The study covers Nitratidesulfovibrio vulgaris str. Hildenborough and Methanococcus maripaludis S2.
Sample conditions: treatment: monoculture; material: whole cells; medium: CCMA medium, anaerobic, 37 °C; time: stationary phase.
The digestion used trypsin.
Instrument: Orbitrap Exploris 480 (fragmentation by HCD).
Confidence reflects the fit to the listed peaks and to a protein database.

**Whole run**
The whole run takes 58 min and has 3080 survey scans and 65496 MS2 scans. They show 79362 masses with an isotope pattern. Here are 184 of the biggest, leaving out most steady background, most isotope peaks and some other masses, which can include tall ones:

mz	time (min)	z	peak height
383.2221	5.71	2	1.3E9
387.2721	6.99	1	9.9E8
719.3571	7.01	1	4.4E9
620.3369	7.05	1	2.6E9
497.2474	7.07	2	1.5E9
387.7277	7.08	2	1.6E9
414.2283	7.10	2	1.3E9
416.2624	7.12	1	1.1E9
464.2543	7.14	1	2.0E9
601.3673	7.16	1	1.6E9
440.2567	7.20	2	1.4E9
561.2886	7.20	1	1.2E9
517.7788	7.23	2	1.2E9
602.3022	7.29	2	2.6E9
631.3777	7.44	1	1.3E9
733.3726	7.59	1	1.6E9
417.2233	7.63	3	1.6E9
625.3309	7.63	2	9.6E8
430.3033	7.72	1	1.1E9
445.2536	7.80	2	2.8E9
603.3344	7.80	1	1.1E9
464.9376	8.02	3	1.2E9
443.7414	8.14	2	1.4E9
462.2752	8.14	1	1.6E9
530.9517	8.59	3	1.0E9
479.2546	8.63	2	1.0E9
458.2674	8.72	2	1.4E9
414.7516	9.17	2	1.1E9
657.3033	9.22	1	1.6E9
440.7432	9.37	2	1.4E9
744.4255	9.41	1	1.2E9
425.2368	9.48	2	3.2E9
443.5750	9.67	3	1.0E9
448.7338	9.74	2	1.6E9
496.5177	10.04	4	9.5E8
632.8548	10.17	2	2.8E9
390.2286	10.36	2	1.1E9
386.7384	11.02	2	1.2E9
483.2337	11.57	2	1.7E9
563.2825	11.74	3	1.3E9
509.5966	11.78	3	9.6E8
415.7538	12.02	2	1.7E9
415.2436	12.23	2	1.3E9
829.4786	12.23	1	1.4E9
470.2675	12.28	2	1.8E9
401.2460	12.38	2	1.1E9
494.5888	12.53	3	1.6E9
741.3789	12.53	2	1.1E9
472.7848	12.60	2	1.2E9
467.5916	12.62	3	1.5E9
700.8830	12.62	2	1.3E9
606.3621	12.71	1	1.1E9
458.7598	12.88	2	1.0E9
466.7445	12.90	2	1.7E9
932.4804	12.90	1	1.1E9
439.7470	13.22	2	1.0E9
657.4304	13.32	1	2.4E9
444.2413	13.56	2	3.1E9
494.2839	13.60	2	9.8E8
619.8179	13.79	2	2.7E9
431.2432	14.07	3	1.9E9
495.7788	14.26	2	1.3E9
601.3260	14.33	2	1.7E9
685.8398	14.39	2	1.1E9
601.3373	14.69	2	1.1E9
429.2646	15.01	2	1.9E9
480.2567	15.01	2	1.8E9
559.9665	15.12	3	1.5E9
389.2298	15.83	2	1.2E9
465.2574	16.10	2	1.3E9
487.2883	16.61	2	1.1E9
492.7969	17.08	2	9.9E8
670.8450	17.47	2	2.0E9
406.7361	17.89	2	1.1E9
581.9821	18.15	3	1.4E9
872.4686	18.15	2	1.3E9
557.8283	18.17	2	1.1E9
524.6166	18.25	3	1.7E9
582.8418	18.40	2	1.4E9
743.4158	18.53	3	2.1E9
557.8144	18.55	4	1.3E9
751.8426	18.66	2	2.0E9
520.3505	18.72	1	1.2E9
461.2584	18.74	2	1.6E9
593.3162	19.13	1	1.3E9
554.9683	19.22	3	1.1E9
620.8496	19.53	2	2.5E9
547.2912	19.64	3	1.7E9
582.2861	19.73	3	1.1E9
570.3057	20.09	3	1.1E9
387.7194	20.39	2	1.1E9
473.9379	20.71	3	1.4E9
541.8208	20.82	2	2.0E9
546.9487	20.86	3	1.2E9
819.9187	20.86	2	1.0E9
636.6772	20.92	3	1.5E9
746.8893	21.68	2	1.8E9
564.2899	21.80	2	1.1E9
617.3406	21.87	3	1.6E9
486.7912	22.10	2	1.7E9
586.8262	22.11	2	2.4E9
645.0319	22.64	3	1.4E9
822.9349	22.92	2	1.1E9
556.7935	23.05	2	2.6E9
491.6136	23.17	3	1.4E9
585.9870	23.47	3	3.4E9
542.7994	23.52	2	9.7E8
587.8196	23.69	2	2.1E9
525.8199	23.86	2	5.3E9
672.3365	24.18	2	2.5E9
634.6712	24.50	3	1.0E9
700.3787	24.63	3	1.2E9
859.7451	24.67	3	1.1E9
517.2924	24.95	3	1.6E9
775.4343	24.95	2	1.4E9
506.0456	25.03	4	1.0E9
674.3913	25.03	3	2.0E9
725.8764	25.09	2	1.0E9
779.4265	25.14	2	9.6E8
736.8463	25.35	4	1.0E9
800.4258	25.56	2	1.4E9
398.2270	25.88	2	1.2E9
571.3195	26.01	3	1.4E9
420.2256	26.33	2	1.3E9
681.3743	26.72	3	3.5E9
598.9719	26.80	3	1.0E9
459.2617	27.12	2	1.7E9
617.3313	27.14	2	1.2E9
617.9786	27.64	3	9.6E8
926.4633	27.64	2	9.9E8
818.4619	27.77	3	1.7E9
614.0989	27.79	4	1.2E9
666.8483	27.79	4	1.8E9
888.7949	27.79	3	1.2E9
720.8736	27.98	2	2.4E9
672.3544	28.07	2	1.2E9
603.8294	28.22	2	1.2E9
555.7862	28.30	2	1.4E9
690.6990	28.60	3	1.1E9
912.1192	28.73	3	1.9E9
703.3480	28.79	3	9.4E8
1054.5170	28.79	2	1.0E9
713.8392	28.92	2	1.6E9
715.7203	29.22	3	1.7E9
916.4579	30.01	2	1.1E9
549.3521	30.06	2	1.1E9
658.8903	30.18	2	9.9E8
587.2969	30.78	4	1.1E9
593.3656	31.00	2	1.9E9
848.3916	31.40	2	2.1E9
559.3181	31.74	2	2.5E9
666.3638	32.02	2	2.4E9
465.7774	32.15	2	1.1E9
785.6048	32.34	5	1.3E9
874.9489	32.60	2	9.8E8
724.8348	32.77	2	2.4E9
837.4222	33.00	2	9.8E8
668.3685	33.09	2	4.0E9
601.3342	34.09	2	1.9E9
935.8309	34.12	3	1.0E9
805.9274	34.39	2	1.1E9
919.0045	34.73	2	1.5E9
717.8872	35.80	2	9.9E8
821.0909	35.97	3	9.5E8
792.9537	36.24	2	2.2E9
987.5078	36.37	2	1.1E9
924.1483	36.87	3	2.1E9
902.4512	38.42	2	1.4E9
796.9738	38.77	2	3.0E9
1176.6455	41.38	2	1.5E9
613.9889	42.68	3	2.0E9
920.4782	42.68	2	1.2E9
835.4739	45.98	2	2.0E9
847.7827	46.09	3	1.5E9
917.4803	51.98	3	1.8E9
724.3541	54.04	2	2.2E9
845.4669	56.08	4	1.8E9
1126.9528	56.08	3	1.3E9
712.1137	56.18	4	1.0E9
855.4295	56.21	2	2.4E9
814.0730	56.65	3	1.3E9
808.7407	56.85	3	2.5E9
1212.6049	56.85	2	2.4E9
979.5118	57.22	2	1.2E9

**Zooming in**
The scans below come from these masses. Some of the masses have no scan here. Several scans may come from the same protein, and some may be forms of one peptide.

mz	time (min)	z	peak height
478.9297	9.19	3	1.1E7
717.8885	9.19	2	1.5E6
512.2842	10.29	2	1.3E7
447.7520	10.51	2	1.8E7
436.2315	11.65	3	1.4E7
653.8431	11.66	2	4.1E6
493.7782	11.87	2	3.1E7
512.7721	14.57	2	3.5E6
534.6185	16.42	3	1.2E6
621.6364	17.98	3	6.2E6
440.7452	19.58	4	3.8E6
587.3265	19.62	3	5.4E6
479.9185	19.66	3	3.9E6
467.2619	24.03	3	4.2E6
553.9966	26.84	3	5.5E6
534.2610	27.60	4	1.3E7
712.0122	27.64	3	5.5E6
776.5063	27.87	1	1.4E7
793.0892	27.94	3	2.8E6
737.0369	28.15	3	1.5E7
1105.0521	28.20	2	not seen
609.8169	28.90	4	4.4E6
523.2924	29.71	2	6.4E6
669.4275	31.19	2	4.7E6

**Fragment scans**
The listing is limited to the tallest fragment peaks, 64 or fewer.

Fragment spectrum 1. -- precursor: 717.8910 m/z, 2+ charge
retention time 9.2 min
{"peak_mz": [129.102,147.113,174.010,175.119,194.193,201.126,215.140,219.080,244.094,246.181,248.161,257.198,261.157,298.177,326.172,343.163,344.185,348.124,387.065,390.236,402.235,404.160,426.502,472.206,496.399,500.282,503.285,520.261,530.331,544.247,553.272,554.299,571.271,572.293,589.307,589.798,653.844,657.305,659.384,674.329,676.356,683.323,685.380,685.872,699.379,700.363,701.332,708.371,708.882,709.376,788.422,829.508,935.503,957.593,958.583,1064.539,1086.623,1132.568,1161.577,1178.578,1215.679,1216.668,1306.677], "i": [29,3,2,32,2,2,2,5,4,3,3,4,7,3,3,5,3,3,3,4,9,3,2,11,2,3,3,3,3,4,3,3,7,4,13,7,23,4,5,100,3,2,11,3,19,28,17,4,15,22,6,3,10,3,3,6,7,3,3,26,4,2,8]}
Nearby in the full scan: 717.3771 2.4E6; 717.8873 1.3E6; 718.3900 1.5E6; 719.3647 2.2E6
What it could be:
1. KKNEFENEIKR - 99%
Assignments:
y1+: 175.119
b2+: 257.198
b4+: 500.282
y9++: 589.798
y10++: 653.844
y5+: 659.384
prec-H2O++: 708.882
prec-NH3++: 709.376
y6+: 788.422
y7+: 935.503
y8+: 1064.539
b9+: 1132.568
y9+: 1178.578
y10+: 1306.677

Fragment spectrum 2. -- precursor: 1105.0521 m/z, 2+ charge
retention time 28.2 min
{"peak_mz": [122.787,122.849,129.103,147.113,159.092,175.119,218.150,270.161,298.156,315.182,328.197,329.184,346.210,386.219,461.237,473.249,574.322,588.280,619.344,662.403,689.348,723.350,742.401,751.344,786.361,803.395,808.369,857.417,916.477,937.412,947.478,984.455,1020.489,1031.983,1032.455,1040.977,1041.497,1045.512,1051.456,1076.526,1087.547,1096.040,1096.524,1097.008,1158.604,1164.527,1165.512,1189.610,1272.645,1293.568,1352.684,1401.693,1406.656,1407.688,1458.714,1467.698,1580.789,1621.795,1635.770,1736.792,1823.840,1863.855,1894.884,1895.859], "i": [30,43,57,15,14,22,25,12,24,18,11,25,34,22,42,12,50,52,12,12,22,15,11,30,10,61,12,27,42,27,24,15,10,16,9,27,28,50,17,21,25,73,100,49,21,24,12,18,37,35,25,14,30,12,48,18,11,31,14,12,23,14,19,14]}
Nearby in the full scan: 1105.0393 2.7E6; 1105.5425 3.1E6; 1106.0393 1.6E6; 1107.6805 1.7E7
What it could be:
1. KLEEELDYLEGSKEELER - 99%
Assignments:
y1+: 175.119
b6+: 742.401
b7+: 857.417
y8+: 947.478
y16++: 984.455
b8+: 1020.489
y17-H2O++: 1031.983
y9+: 1076.526
prec-H2O++: 1096.040
prec-NH3++: 1096.524
y10+: 1189.610
y11+: 1352.684
b12+: 1406.656
y12+: 1467.698
y13+: 1580.789

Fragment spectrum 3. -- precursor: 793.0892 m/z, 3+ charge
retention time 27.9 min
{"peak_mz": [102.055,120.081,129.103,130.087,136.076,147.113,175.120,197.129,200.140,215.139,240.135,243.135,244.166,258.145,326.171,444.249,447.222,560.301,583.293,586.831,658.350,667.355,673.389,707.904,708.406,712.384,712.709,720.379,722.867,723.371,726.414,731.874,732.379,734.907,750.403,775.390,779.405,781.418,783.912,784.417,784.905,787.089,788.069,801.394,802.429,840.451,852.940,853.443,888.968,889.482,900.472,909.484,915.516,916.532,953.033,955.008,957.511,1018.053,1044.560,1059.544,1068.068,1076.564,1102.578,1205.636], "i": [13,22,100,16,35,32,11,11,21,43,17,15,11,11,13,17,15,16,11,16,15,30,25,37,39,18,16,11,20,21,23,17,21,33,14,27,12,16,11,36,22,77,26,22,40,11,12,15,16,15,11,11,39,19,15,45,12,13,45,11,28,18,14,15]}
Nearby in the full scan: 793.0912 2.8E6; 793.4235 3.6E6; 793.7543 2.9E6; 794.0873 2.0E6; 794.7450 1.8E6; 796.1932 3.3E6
What it could be:
1. ELTEKKEAFEKELEILNGEK - 99%
Assignments:
a1+: 102.055
immonium F: 120.081
y1-H2O+: 129.103
y1-NH3+: 130.087
y1+: 147.113
a2+: 215.139
b2+: 243.135
y2-H2O+: 258.145
b3-H2O+: 326.171
y4+: 447.222
y5+: 560.301
y10++: 586.831
b11-H2O++: 658.350
b11++: 667.355
y6+: 673.389
b6-NH3+: 712.384
b12-H2O++: 722.867
b12-H2O++ isotope: 723.371
b12++: 731.874
b12++ isotope: 732.379
y7-H2O+: 784.417
prec-H2O+++: 787.089
y7+: 802.429
b7-H2O+: 840.451
b14++: 852.940
b14++ isotope: 853.443
y15++: 888.968
b15-H2O++: 900.472
b15++: 909.484
y8+: 915.516
b16-NH3++: 957.511
y9+: 1044.560
b9-NH3+: 1059.544
y18++: 1068.068
b9+: 1076.564

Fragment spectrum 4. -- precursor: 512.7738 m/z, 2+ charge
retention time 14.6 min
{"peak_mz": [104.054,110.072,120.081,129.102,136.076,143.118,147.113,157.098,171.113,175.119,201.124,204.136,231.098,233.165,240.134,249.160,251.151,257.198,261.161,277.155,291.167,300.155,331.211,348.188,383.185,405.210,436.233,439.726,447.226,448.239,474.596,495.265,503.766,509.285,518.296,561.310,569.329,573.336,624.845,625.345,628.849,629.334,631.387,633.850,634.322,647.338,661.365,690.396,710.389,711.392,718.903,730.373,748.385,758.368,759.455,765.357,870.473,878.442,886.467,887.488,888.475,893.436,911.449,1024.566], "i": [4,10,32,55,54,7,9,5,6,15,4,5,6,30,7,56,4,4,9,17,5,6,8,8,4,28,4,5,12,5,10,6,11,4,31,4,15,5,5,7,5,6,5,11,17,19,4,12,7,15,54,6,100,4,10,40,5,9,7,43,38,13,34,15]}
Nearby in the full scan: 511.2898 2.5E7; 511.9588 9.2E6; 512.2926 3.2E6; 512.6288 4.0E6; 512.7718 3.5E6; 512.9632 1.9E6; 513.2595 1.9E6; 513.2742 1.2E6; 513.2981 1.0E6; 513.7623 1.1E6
What it could be:
1. IYTEIGGSGK - 99%
Assignments:
y1-H2O+: 129.102
immonium Y: 136.076
internal-IG-CO: 143.118
y1+: 147.113
internal-IG: 171.113
y2+: 204.136
internal-TE: 231.098
a2+: 249.160
b2+: 277.155
y3+: 291.167
internal-EIG: 300.155
y4+: 348.188
y5+: 405.210
y9-H2O++: 447.226
prec-H2O++: 503.766
y6+: 518.296
y7-H2O+: 629.334
y7+: 647.338
y8-H2O+: 730.373
y8+: 748.385
y9-H2O+: 893.436
y9+: 911.449

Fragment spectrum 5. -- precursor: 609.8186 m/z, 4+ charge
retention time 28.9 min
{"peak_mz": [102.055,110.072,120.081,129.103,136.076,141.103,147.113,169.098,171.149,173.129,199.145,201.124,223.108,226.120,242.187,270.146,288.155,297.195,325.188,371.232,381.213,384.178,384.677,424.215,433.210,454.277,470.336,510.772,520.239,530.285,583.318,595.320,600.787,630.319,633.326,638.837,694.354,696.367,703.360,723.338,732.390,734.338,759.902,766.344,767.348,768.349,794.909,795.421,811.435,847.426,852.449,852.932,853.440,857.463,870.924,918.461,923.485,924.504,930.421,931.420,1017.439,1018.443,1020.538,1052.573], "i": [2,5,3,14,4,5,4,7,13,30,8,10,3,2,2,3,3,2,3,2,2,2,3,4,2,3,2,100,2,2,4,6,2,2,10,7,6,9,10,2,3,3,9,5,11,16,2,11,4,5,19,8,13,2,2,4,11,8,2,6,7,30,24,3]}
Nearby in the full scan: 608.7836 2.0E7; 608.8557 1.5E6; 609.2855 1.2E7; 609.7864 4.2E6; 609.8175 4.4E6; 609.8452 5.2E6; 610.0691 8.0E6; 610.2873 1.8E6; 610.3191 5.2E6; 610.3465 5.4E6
What it could be:
1. IKEFDVDALESHQIDLEGHIK - 99%
Assignments:
immonium E: 102.055
immonium H: 110.072
immonium F: 120.081
y1-H2O+: 129.103
y1+: 147.113
b2+: 242.187
b3+: 371.232
b7++: 424.215
y4+: 454.277
internal-KEFD: 520.239
y5+: 583.318
y10++: 595.320
y11-NH3++: 630.319
b5+: 633.326
y11++: 638.837
y12-H2O++: 694.354
y12++: 703.360
b6+: 732.390
y13++: 759.902
y14++: 795.421
y7+: 811.435
b7+: 847.426
y15++: 852.932
y15++ isotope: 853.440
b15++: 870.924
b8+: 918.461
y8+: 924.504
y9+: 1052.573
Probably mixed in: VVPAGVSLDSFK/2 at m/z 609.84, with b2+ 199.145, y3+ 381.213, y8+ 852.449, y9+ 923.485, y10+ 1020.538

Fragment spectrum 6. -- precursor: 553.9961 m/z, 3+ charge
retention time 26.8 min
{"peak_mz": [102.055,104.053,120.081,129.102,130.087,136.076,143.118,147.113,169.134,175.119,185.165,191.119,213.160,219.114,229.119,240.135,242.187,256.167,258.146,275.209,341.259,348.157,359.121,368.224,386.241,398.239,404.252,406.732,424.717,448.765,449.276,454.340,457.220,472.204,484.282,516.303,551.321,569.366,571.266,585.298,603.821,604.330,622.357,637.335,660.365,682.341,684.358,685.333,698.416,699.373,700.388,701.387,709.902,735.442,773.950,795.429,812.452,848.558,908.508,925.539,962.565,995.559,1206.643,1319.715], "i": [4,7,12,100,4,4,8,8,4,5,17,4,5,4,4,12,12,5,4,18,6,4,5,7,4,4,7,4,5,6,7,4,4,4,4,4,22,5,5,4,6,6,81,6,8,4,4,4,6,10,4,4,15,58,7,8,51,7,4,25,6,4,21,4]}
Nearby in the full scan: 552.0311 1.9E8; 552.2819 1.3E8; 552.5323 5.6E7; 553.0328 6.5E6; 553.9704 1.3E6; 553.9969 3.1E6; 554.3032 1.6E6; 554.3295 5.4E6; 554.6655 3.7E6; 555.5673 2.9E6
What it could be:
1. IKVIDENIIAFEKK - 99%
Assignments:
immonium E: 102.055
immonium F: 120.081
y1-H2O+: 129.102
y1-NH3+: 130.087
y1+: 147.113
internal-VI-CO: 185.165
internal-AF-CO: 191.119
internal-VI: 213.160
internal-AF: 219.114
internal-ID: 229.119
internal-EK-H2O: 240.135
b2+: 242.187
internal-EK: 258.146
y2+: 275.209
b3+: 341.259
internal-AFE: 348.157
internal-DEN: 359.121
y6++: 368.224
y3-H2O+: 386.241
y3+: 404.252
b7++: 406.732
b4+: 454.340
internal-IDEN: 472.204
y13+++: 516.303
y4+: 551.321
b5+: 569.366
y10++: 603.821
y5+: 622.357
y11++: 660.365
b6+: 698.416
y12-NH3++: 701.387
y12++: 709.902
y6+: 735.442
y13++: 773.950
b7-NH3+: 795.429
b7+: 812.452
b8-NH3+: 908.508
b8+: 925.539
y8+: 962.565
y10+: 1206.643
y11+: 1319.715

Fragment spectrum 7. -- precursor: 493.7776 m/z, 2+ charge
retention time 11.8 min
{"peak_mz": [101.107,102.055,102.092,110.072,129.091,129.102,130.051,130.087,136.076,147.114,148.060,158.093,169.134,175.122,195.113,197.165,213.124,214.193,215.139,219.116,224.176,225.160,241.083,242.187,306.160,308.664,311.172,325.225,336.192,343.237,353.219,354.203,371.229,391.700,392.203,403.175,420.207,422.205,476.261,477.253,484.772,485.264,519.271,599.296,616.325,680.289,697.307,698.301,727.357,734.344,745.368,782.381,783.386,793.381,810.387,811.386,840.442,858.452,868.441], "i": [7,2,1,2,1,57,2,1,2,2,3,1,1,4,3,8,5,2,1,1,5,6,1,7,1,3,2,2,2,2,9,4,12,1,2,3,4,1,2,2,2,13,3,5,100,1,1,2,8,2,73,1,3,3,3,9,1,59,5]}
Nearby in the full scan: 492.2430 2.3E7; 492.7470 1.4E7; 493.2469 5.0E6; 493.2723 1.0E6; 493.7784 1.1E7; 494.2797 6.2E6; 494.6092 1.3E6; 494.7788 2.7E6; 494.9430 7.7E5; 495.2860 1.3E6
What it could be:
1. KLEPVNMR - 99%
Assignments:
a1+: 101.107
immonium E: 102.055
y1-NH3+: 158.093
y1+: 175.122
a2+: 214.193
b2-H2O+: 224.176
b2-NH3+: 225.160
b2+: 242.187
y2+: 306.160
y5++: 308.664
internal-PVN: 311.172
a3+: 343.237
b3-H2O+: 353.219
b3-NH3+: 354.203
b3+: 371.229
y3-NH3+: 403.175
y3+: 420.207
prec-H2O++: 484.772
prec-NH3++: 485.264
y4+: 519.271
y5-NH3+: 599.296
y5+: 616.325
y6-H2O+: 727.357
y6+: 745.368
y7-H2O+: 840.442
y7+: 858.452

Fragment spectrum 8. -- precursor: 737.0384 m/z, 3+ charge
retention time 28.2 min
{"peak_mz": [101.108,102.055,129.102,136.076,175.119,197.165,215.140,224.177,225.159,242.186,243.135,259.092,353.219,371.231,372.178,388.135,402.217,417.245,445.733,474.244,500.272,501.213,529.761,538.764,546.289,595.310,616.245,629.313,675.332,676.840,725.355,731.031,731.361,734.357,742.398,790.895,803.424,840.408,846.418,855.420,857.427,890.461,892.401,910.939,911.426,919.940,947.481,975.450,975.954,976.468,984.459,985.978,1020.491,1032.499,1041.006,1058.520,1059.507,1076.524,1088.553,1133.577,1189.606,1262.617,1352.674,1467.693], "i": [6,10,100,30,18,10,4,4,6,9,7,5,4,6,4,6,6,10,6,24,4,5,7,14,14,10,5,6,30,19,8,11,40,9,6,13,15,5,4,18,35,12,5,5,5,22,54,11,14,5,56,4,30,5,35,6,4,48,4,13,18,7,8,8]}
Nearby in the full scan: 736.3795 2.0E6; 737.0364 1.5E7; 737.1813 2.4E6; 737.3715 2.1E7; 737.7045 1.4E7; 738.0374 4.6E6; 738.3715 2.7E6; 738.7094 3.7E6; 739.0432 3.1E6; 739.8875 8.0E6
Same neutral mass as scan 2, in a different charge state and at about the same time. Shared peaks include that scan's b8+, y1+, y8+, y9+, y10+, y11+, y12+ and y16++.
What it could be:
1. KLEEELDYLEGSKEELER - 99%
Assignments:
a1+: 101.108
immonium E: 102.055
immonium Y: 136.076
y1+: 175.119
internal-LE-CO: 215.140
b2-H2O+: 224.177
b2-NH3+: 225.159
b2+: 242.186
internal-LE: 243.135
internal-EE: 259.092
b3-H2O+: 353.219
b3+: 371.231
internal-LEE: 372.178
internal-EEE: 388.135
y6++: 402.217
y3+: 417.245
y7++: 445.733
y8++: 474.244
b4+: 500.272
y9-H2O++: 529.761
y9++: 538.764
y4+: 546.289
y10++: 595.310
b5+: 629.313
y5+: 675.332
y11++: 676.840
y12-H2O++: 725.355
prec-H2O+++: 731.031
prec-NH3+++: 731.361
y12++: 734.357
b6+: 742.398
y13++: 790.895
y6+: 803.424
b7-NH3+: 840.408
y14-H2O++: 846.418
y14++: 855.420
b7+: 857.427
y7+: 890.461
y15-H2O++: 910.939
y15-NH3++: 911.426
y15++: 919.940
y8+: 947.481
y16-H2O++: 975.450
y16-NH3++: 975.954
y16++: 984.459
b8+: 1020.491
y17-NH3++: 1032.499
y17++: 1041.006
y9-H2O+: 1058.520
y9-NH3+: 1059.507
y9+: 1076.524
b9+: 1133.577
y10+: 1189.606
b10+: 1262.617
y11+: 1352.674
y12+: 1467.693

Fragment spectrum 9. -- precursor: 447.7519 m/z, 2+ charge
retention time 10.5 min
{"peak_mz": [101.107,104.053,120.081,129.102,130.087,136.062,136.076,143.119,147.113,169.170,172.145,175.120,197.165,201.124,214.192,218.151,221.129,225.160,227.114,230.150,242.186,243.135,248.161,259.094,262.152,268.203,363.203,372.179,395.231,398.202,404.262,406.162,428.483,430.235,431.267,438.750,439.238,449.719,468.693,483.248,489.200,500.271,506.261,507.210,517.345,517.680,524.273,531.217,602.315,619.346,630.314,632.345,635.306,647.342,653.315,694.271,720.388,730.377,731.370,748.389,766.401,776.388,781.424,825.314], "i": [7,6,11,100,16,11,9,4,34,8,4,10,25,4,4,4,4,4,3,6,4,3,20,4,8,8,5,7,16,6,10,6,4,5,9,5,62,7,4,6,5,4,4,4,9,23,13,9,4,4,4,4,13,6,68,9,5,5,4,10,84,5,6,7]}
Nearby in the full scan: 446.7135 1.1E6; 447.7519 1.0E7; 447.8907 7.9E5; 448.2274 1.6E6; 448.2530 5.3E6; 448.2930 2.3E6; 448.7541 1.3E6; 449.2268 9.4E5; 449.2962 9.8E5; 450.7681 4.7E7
What it could be:
1. KIEEFTK - 99%
Assignments:
a1+: 101.107
immonium F: 120.081
y1-H2O+: 129.102
y1-NH3+: 130.087
y1+: 147.113
a2+: 214.192
b2-NH3+: 225.160
y2-H2O+: 230.150
b2+: 242.186
internal-IE: 243.135
y2+: 248.161
internal-EE: 259.094
internal-IEE: 372.179
y3+: 395.231
internal-EEF: 406.162
prec-H2O++: 438.750
prec-NH3++: 439.238
b4-NH3+: 483.248
b4+: 500.271
y4-H2O+: 506.261
internal-EEFT: 507.210
y4+: 524.273
a5+: 619.346
b5-NH3+: 630.314
y5-H2O+: 635.306
b5+: 647.342
y5+: 653.315
b6-H2O+: 730.377
b6-NH3+: 731.370
b6+: 748.389
y6+: 766.401

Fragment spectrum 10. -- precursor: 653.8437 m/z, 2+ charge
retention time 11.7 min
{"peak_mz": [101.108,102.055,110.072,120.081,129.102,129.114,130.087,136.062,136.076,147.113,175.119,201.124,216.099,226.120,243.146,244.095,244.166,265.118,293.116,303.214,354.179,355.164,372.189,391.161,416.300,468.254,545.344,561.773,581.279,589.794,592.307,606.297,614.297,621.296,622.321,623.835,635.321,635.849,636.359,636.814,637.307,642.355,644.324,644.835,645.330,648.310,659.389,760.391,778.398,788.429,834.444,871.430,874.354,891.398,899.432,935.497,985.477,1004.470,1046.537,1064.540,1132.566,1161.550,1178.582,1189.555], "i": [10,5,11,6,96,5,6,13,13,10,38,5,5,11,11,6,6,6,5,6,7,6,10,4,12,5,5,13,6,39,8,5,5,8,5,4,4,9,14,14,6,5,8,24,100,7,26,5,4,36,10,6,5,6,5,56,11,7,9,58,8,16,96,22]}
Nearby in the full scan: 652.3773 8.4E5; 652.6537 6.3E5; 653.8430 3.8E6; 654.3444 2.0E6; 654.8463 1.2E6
Compared with scan 1, this peptide measures about 128.09 Da lighter. The peaks in common include that scan's y1+, y5+, y6+, y7+, y8+, y9+ and y9++. Moved by the same mass: that scan's b4+ to 372.189 (b3+ here), b9+ to 1004.470 (b8+ here).
What it could be:
1. KNEFENEIKR - 99%
Assignments:
a1+: 101.108
immonium E: 102.055
immonium F: 120.081
immonium R: 129.114
y1+: 175.119
internal-NE-CO: 216.099
b2-NH3+: 226.120
b2+: 243.146
internal-NE: 244.095
y2+: 303.214
b3-H2O+: 354.179
b3-NH3+: 355.164
b3+: 372.189
internal-NEF: 391.161
y3+: 416.300
y7++: 468.254
y4+: 545.344
y9-NH3++: 581.279
y9++: 589.794
y5-NH3+: 642.355
prec-H2O++: 644.835
prec-NH3++: 645.330
y5+: 659.389
y6+: 788.429
b7-NH3+: 874.354
y7+: 935.497
b8+: 1004.470
y8-H2O+: 1046.537
y8+: 1064.540
b9+: 1132.566
y9-NH3+: 1161.550
y9+: 1178.582

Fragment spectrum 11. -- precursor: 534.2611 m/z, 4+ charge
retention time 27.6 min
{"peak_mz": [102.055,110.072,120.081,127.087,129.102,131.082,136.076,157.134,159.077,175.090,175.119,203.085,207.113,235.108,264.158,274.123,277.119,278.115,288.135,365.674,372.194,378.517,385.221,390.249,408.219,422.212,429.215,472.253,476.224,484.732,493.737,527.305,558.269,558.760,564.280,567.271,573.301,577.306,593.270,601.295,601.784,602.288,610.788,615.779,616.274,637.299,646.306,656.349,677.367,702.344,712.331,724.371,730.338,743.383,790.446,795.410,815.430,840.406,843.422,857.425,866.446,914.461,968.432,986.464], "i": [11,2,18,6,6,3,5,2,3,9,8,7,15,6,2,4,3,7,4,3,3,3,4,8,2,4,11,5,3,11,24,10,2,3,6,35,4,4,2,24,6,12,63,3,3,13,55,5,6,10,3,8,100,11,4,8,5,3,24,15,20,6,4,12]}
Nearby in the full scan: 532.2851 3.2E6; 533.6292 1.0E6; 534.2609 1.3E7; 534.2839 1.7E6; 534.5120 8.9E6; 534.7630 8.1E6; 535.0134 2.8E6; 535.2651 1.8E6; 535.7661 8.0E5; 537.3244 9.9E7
What it could be:
1. DRISEEIASFENSEHSKR - 99%
Assignments:
immonium E: 102.055
immonium H: 110.072
immonium F: 120.081
internal-AS-CO: 131.082
internal-AS: 159.077
y1+: 175.119
internal-SF-CO: 207.113
internal-SF: 235.108
y4++: 264.158
internal-FE: 277.119
b6++: 365.674
y6++: 372.194
y9+++: 378.517
b3+: 385.221
y3+: 390.249
b7++: 422.212
y7++: 429.215
b4+: 472.253
y8-H2O++: 484.732
y8++: 493.737
y4+: 527.305
y9-H2O++: 558.269
y9-NH3++: 558.760
y9++: 567.271
a5+: 573.301
b5+: 601.295
y10-H2O++: 601.784
y10++: 610.788
y11-H2O++: 637.299
y11++: 646.306
y5+: 656.349
a6+: 702.344
b6-H2O+: 712.331
b6+: 730.338
y6+: 743.383
a7+: 815.430
y7-NH3+: 840.406
b7+: 843.422
y7+: 857.425
b8+: 914.461
y8+: 986.464
Probably mixed in: AMAAFVMAEK/2 at m/z 534.77, with b2+ 203.085, b3+ 274.123, y5+ 577.306, y6+ 724.371, y7+ 795.410, y8+ 866.446

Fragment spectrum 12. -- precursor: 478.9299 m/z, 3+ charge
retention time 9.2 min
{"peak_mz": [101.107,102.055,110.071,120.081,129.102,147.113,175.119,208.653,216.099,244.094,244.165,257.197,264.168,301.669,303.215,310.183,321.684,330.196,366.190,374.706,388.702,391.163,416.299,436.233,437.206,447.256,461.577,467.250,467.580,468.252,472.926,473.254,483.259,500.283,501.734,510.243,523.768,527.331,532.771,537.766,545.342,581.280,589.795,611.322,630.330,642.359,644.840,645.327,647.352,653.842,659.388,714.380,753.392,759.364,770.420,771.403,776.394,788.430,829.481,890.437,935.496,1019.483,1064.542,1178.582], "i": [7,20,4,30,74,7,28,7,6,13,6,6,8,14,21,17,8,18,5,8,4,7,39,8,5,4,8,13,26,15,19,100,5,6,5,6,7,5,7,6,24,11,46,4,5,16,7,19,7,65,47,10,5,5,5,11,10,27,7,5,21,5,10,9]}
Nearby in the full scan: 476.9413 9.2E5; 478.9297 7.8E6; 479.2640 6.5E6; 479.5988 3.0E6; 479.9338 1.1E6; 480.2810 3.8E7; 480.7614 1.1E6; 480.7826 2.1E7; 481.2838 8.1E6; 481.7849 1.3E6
Same neutral mass as scan 1, in a different charge state and at about the same time. Shared peaks include that scan's y1+, y5+, y6+, y7+, y8+, y9+, y9++ and y10++.
What it could be:
1. KKNEFENEIKR - 99%
Assignments:
a1+: 101.107
immonium E: 102.055
immonium F: 120.081
b2++: 129.102
y1+: 175.119
y3++: 208.653
internal-NE-CO: 216.099
internal-NE: 244.094
b2+: 257.197
y4-H2O++: 264.168
y2+: 303.215
y5-NH3++: 321.684
y5++: 330.196
b6++: 388.702
internal-NEF: 391.163
y3+: 416.299
y10+++: 436.233
b7-NH3++: 437.206
y7++: 468.252
prec-H2O+++: 472.926
prec-NH3+++: 473.254
b4-NH3+: 483.259
b4+: 500.283
b8-NH3++: 501.734
b8++: 510.243
y8-H2O++: 523.768
y4-H2O+: 527.331
y8++: 532.771
y4+: 545.342
y9-NH3++: 581.280
y9++: 589.795
b5-NH3+: 630.330
y5-NH3+: 642.359
y10-H2O++: 644.840
y10-NH3++: 645.327
b5+: 647.352
y10++: 653.842
y5+: 659.388
b6-NH3+: 759.364
y6-H2O+: 770.420
y6-NH3+: 771.403
b6+: 776.394
y6+: 788.430
b7+: 890.437
y7+: 935.496
b8+: 1019.483
y8+: 1064.542
y9+: 1178.582

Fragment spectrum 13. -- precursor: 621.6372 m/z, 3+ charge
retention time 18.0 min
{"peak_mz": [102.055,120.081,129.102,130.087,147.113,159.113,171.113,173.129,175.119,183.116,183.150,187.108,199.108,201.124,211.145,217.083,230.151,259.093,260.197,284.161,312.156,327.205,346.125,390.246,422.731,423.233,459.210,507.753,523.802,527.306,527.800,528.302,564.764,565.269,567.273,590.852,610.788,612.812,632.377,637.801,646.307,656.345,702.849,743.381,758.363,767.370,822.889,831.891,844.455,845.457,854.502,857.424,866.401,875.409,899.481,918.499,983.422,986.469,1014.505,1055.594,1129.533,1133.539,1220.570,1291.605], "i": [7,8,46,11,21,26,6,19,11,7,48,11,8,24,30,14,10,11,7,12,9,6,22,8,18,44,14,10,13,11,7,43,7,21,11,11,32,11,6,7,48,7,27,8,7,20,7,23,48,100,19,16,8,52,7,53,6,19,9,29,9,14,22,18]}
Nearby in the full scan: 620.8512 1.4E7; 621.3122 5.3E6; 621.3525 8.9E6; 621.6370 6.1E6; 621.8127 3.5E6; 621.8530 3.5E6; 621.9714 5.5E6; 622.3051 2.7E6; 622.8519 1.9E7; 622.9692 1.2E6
Relative to scan 11, the neutral mass is about 271.13 Da lighter. Recurring here: scan 11's y4+, y5+, y6+, y7+, y8+, y9++, y10++ and y11++. Moved by the same mass: that scan's b4+ to 201.124 (b2+ here), b6+ to 459.210 (b4+ here).
What it could be:
1. ISEEIASFENSEHSKR - 99%
Assignments:
immonium E: 102.055
immonium F: 120.081
a2+: 173.129
y1+: 175.119
b2-H2O+: 183.116
b2+: 201.124
b3-H2O+: 312.156
internal-SEE: 346.125
y3+: 390.246
b4+: 459.210
y4+: 527.306
y9++: 567.273
y10++: 610.788
y11++: 646.307
y5+: 656.345
y12++: 702.849
y6+: 743.381
y13-H2O++: 758.363
y13++: 767.370
y14-H2O++: 822.889
y14++: 831.891
y7+: 857.424
y15-H2O++: 866.401
y15++: 875.409
y8+: 986.469
y9+: 1133.539
y10+: 1220.570
y11+: 1291.605

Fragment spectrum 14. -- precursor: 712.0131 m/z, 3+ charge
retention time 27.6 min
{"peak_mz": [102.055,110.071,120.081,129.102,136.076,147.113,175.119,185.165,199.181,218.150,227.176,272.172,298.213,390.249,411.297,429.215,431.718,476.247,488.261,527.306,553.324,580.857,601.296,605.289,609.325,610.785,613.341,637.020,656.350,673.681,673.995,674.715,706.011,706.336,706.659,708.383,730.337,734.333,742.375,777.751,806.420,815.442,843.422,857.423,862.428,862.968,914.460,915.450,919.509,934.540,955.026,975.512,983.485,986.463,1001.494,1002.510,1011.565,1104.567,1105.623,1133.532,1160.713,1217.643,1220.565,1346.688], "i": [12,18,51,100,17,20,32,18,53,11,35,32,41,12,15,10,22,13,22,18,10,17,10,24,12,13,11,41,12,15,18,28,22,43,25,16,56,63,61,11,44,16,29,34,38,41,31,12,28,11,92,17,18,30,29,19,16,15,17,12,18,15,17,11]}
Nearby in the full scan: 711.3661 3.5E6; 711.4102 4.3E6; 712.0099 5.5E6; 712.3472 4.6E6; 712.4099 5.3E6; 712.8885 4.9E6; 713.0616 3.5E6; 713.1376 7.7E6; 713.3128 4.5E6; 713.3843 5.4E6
Same neutral mass as scan 11, at another charge and at about the same time. Shared peaks include that scan's y1+, y3+, y4+, y5+, y7+, y7++, y8+ and y10++.
What it could be:
1. DRISEEIASFENSEHSKR - 99%
Assignments:
immonium E: 102.055
immonium H: 110.071
immonium F: 120.081
y1+: 175.119
y3+: 390.249
y7++: 429.215
y4+: 527.306
b5+: 601.296
y10++: 610.785
y5+: 656.350
prec-H2O+++: 706.011
prec-NH3+++: 706.336
b6+: 730.337
b7+: 843.422
y7+: 857.423
b8+: 914.460
b9-H2O+: 983.485
y8+: 986.463
b9+: 1001.494
y9+: 1133.532
y10+: 1220.565
Probably mixed in: LLALLKHELEIKEEATER/3 at m/z 712.41, with b2+ 227.176, b3+ 298.213, b4+ 411.297, y4+ 476.247, y5+ 605.289, y6+ 734.333, y7+ 862.428, y8+ 975.512, b10+ 1160.713, y10+ 1217.643, y11+ 1346.688

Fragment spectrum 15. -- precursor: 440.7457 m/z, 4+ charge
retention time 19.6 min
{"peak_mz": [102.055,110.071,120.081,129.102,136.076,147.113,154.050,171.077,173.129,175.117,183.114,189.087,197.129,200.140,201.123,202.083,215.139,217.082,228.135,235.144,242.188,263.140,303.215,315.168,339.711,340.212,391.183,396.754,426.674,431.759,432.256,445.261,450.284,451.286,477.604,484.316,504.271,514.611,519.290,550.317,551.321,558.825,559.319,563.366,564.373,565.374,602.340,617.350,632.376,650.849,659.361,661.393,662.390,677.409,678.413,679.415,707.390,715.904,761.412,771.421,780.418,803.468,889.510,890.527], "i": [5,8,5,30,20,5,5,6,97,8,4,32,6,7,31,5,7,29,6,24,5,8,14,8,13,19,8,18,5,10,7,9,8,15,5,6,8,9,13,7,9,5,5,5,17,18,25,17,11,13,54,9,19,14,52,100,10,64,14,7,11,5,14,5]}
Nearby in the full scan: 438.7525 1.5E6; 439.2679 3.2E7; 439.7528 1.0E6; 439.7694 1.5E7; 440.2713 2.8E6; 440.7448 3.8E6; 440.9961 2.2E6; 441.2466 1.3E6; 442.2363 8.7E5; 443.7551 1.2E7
What it could be:
1. ISELNSNIKELSEKR - 99%
Assignments:
immonium E: 102.055
a2+: 173.129
y1+: 175.117
b2-H2O+: 183.114
internal-SE-CO: 189.087
internal-LN-CO: 200.140
b2+: 201.123
internal-NS: 202.083
internal-SE: 217.082
internal-LN: 228.135
internal-IK: 242.188
y2+: 303.215
y3+: 432.256
y7++: 445.261
y12+++: 477.604
internal-IKEL: 484.316
y4+: 519.290
y9-NH3++: 550.317
y9++: 558.825
y10++: 602.340
y5+: 632.376
y11-NH3++: 650.849
y11++: 659.361
y12-NH3++: 707.390
y12++: 715.904
y6+: 761.412
y13-H2O++: 771.421
y13++: 780.418
y7+: 889.510
Probably mixed in: SLNLFRK/2 at m/z 439.27, with y1+ 147.113, b3+ 315.168, y3+ 450.284, y4+ 563.366, y5+ 677.409

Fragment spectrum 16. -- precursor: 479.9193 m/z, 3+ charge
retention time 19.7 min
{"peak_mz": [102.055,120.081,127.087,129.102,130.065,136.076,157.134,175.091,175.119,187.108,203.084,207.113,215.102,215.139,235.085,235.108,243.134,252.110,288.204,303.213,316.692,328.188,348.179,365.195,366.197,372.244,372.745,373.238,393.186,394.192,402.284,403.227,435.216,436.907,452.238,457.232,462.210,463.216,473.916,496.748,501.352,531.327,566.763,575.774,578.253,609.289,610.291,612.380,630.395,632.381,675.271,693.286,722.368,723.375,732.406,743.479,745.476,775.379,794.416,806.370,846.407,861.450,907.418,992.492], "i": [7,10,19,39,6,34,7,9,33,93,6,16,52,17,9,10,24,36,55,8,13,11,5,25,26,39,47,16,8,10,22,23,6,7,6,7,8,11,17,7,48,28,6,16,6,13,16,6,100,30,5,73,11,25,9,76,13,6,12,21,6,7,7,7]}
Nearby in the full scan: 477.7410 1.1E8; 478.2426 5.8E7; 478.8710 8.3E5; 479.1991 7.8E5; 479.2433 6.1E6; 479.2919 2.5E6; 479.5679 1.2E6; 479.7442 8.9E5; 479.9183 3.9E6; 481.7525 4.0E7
What it could be:
1. ERYEDLTKDLR - 99%
Assignments:
a1+: 102.055
immonium Y: 136.076
y1+: 175.119
y2+: 288.204
y5++: 316.692
y6++: 373.238
y3+: 403.227
prec-H2O+++: 473.916
y4+: 531.327
b9-H2O++: 566.763
b9++: 575.774
b4+: 578.253
b5-H2O+: 675.271
b5+: 693.286
b6+: 806.370
b7+: 907.418

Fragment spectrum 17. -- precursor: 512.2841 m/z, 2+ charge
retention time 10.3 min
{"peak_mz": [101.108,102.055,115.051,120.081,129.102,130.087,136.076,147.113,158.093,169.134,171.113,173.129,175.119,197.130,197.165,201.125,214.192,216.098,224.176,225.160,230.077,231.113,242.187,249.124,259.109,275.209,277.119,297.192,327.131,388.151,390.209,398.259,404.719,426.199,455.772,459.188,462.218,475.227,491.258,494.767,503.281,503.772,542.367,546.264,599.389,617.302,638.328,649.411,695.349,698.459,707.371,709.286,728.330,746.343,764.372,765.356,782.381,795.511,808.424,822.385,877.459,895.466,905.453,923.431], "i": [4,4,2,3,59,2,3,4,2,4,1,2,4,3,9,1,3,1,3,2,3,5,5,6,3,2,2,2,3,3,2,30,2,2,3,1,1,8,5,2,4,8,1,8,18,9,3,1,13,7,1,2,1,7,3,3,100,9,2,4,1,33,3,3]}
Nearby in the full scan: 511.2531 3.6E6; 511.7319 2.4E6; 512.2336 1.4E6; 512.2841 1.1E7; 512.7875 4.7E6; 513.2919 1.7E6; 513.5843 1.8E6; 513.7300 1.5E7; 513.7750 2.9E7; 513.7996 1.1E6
What it could be:
1. KISGFTSQR - 99%
Assignments:
a1+: 101.108
immonium F: 120.081
y1-NH3+: 158.093
internal-IS-CO: 173.129
y1+: 175.119
internal-IS: 201.125
a2+: 214.192
internal-SQ: 216.098
b2-H2O+: 224.176
b2-NH3+: 225.160
internal-FT-H2O: 231.113
b2+: 242.187
internal-FT: 249.124
y3+: 390.209
y4+: 491.258
prec-H2O++: 503.281
prec-NH3++: 503.772
y5+: 638.328
y6+: 695.349
y7-H2O+: 764.372
y7-NH3+: 765.356
y7+: 782.381
y8-H2O+: 877.459
y8+: 895.466

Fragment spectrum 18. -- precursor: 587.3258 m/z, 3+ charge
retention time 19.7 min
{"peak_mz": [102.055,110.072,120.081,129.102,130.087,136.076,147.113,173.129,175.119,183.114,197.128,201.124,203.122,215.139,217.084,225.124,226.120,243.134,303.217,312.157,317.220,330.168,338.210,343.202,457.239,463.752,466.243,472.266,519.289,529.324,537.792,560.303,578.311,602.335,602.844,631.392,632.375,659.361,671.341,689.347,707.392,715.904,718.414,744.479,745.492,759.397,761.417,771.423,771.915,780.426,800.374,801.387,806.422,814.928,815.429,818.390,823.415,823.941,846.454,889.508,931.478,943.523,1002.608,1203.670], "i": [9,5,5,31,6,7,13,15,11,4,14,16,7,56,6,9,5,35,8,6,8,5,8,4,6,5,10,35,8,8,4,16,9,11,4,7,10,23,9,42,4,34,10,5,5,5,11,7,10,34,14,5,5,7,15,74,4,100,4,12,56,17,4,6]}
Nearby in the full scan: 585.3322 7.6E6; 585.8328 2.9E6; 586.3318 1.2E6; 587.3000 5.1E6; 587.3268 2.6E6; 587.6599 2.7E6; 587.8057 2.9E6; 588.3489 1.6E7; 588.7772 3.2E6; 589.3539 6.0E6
Same neutral mass as scan 15, at another charge and at about the same time. Recurring here: scan 15's y4+, y5+, y6+, y7+, y10++, y11++, y12++ and y13++.
What it could be:
1. ISELNSNIKELSEKR - 99%
Assignments:
immonium E: 102.055
a2+: 173.129
y1+: 175.119
b2-H2O+: 183.114
b2+: 201.124
y2+: 303.217
b3-H2O+: 312.157
b3+: 330.168
y4+: 519.289
y10++: 602.335
y5+: 632.375
y11++: 659.361
y12-NH3++: 707.392
y12++: 715.904
y6+: 761.417
y13-H2O++: 771.423
y13-NH3++: 771.915
y13++: 780.426
y14-H2O++: 814.928
y14-NH3++: 815.429
y14++: 823.941
y7+: 889.508
y10+: 1203.670
Probably mixed in: ELLEENEGIK/2 at m/z 587.30, with y1+ 147.113, b2+ 243.134, y3+ 317.220, y5+ 560.303, y6+ 689.347, y7+ 818.390, y8+ 931.478

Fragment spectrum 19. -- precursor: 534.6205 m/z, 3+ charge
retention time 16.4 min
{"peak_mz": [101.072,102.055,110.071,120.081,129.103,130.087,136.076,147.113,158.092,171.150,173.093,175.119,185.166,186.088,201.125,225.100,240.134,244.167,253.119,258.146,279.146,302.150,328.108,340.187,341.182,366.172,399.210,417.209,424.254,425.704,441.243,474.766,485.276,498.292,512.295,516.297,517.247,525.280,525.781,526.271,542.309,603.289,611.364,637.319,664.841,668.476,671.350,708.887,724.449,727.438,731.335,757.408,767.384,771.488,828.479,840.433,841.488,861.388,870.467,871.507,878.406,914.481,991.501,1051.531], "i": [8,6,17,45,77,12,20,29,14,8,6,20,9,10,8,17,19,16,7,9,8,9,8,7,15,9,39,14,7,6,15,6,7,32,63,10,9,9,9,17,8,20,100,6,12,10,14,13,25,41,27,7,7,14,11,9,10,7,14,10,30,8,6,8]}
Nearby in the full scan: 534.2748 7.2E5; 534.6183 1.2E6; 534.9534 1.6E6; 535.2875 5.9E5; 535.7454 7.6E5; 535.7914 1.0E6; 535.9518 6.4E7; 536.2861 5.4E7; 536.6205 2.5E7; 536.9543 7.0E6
What it could be:
1. NASKDSQFIVISHR - 99%
Assignments:
immonium Q: 101.072
immonium H: 110.071
immonium F: 120.081
a2+: 158.092
y1+: 175.119
b2+: 186.088
internal-IS: 201.125
internal-SH: 225.100
b7++: 366.172
y3+: 399.210
y4+: 512.295
y5+: 611.364
y12++: 708.887
y6+: 724.449
b7+: 731.335
b8+: 878.406

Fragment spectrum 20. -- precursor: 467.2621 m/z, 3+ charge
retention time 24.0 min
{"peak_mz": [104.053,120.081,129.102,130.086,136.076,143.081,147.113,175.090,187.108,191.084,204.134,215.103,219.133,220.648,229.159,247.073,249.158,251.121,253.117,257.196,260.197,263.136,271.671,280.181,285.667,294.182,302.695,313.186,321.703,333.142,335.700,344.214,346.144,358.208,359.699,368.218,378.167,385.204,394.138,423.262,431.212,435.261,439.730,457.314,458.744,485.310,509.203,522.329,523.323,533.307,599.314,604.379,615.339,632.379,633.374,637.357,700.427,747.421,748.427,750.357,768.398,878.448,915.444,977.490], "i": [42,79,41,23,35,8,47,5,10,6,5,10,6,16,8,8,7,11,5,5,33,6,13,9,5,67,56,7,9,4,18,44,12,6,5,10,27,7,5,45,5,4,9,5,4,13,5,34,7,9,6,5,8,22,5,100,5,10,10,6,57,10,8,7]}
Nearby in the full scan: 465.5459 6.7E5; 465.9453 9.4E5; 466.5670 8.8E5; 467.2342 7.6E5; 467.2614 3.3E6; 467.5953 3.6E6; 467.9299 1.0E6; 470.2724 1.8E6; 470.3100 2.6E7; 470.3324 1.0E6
What it could be:
1. KKEVFMDVYLK - 99%
Assignments:
immonium M: 104.053
immonium F: 120.081
b2++: 129.102
y1-NH3+: 130.086
immonium Y: 136.076
y1+: 147.113
internal-DV-CO: 187.108
internal-DV: 215.103
b2+: 257.196
y2+: 260.197
internal-MDV: 346.144
internal-DVY: 378.167
y3+: 423.262
b7-NH3++: 431.212
b7++: 439.730
a4+: 457.314
b4+: 485.310
y4+: 522.329
a5+: 604.379
b5+: 632.379
y5+: 637.357
y6+: 768.398
b7+: 878.448

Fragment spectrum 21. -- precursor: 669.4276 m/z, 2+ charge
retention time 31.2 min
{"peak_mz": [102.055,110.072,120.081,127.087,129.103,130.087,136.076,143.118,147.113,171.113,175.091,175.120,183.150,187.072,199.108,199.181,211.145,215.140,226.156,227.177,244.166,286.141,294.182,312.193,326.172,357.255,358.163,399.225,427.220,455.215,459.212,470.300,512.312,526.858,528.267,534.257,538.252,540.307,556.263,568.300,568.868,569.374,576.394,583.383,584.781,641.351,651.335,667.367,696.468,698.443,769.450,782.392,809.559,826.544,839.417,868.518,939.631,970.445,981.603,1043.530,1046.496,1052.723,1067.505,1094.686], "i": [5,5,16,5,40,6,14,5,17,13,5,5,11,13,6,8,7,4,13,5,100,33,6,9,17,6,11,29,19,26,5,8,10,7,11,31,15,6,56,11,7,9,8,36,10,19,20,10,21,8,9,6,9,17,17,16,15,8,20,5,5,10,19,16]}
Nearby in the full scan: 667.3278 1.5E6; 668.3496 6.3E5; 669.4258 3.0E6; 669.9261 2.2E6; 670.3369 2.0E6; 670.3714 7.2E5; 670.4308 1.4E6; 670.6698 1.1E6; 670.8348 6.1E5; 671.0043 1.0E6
What it could be:
1. DAVLIKEVLIPK - 99%
Assignments:
immonium E: 102.055
y1-H2O+: 129.103
y1-NH3+: 130.087
y1+: 147.113
b2+: 187.072
y2-H2O+: 226.156
y2+: 244.166
b3+: 286.141
b6-NH3++: 312.193
y3+: 357.255
b4+: 399.225
internal-IKEV: 470.300
b5+: 512.312
y9++: 526.858
y10++: 576.394
y6+: 698.443
b7+: 769.450
y7+: 826.544
b8+: 868.518
y8+: 939.631
b9+: 981.603
y9+: 1052.723
b10+: 1094.686

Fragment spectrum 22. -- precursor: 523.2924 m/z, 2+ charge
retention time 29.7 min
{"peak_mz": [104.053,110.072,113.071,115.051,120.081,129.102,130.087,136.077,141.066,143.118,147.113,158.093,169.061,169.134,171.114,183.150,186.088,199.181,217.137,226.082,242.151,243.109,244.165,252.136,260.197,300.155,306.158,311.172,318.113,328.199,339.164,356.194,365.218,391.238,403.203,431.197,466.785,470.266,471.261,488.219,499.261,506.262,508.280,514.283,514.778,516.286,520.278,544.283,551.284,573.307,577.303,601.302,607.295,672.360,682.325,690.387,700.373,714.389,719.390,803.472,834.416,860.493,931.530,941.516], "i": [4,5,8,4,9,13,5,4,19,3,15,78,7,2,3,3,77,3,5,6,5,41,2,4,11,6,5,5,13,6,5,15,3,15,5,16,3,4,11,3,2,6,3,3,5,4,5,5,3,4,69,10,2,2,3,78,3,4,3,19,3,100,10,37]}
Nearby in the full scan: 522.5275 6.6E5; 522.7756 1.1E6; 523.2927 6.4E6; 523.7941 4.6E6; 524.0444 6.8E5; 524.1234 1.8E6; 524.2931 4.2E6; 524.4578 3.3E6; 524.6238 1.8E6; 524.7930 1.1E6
What it could be:
1. NAGLIGEMIK - 99%
Assignments:
immonium M: 104.053
y1-H2O+: 129.102
y1-NH3+: 130.087
internal-GL-CO: 143.118
y1+: 147.113
a2+: 158.093
b2-NH3+: 169.061
internal-GL: 171.114
b2+: 186.088
b3-NH3+: 226.082
internal-AGL: 242.151
b3+: 243.109
y2+: 260.197
internal-IGE: 300.155
internal-GEM: 318.113
a4+: 328.199
b4-NH3+: 339.164
b4+: 356.194
y3+: 391.238
internal-IGEM: 431.197
prec-H2O++: 514.283
prec-NH3++: 514.778
y4+: 520.278
y5+: 577.303
y6+: 690.387
y7+: 803.472
y8+: 860.493
y9+: 931.530

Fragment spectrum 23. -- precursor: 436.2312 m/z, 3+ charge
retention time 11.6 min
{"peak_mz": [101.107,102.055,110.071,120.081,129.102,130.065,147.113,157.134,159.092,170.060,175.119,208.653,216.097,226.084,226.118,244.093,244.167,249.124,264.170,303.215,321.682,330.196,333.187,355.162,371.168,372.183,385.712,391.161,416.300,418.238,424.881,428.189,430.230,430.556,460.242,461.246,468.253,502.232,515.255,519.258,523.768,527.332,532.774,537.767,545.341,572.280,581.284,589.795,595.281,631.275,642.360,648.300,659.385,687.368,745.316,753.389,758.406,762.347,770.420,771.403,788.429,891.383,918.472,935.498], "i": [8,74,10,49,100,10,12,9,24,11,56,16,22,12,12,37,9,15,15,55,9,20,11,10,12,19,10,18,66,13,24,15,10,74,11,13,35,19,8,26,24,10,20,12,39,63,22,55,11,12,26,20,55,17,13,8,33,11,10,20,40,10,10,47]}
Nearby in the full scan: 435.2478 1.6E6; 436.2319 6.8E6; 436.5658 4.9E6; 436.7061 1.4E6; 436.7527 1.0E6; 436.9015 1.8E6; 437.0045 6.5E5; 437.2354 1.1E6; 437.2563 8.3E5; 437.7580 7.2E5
The same neutral mass as scan 10, in a different charge state and at about the same time. Shared peaks include that scan's y2+, y3+, y4+, y5+, y6+, y7+, y7++ and y9++.
What it could be:
1. KNEFENEIKR - 99%
Assignments:
a1+: 101.107
immonium E: 102.055
immonium F: 120.081
y1+: 175.119
y3++: 208.653
internal-NE-CO: 216.097
internal-NE-H2O: 226.084
b2-NH3+: 226.118
internal-NE: 244.093
y4-H2O++: 264.170
y2+: 303.215
y5-NH3++: 321.682
y5++: 330.196
b3-NH3+: 355.162
y6-H2O++: 385.712
internal-NEF: 391.161
y3+: 416.300
prec-H2O+++: 430.230
prec-NH3+++: 430.556
y7++: 468.253
b4-NH3+: 502.232
b4+: 519.258
y8-H2O++: 523.768
y4-H2O+: 527.332
y8++: 532.774
y4+: 545.341
y9-NH3++: 581.284
y9++: 589.795
b5-NH3+: 631.275
y5-NH3+: 642.360
b5+: 648.300
y5+: 659.385
b6-NH3+: 745.316
b6+: 762.347
y6-H2O+: 770.420
y6-NH3+: 771.403
y6+: 788.429
b7+: 891.383
y7-NH3+: 918.472
y7+: 935.498

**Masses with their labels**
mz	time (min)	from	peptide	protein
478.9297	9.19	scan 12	KKNEFENEIKR	smc1
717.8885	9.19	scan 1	KKNEFENEIKR	smc1
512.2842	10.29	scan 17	KISGFTSQR	smc1
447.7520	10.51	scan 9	KIEEFTK	smc1
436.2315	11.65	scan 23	KNEFENEIKR	smc1
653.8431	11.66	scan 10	KNEFENEIKR	smc1
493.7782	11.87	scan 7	KLEPVNMR	smc1
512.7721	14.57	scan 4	IYTEIGGSGK	smc1
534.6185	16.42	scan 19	NASKDSQFIVISHR	smc1
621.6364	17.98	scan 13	ISEEIASFENSEHSKR	smc1
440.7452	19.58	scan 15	ISELNSNIKELSEKR	smc1
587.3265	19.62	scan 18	ISELNSNIKELSEKR	smc1
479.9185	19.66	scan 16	ERYEDLTKDLR	smc1
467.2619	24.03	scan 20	KKEVFMDVYLK	smc1
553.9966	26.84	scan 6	IKVIDENIIAFEKK	smc1
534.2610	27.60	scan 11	DRISEEIASFENSEHSKR	smc1
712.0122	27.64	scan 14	DRISEEIASFENSEHSKR	smc1
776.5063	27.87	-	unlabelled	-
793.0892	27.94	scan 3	ELTEKKEAFEKELEILNGEK	smc1
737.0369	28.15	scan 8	KLEEELDYLEGSKEELER	smc1
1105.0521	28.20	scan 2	KLEEELDYLEGSKEELER	smc1
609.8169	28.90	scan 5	IKEFDVDALESHQIDLEGHIK	smc1
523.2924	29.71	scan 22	NAGLIGEMIK	smc1
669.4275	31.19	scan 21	DAVLIKEVLIPK	smc1

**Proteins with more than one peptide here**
- Scans 1, 2, 3, 4, 5, 6, 7, 8, 9, 10, 11, 12, 13, 14, 15, 16, 17, 18, 19, 20, 21, 22 and 23: 18 peptides of Chromosome partition protein Smc (smc1, Q6LXF4). These scans cover residues 765-867, 893-923, 975-1003, 1043-1053, 1061-1070 and 1139-1162 of its 1189 residues.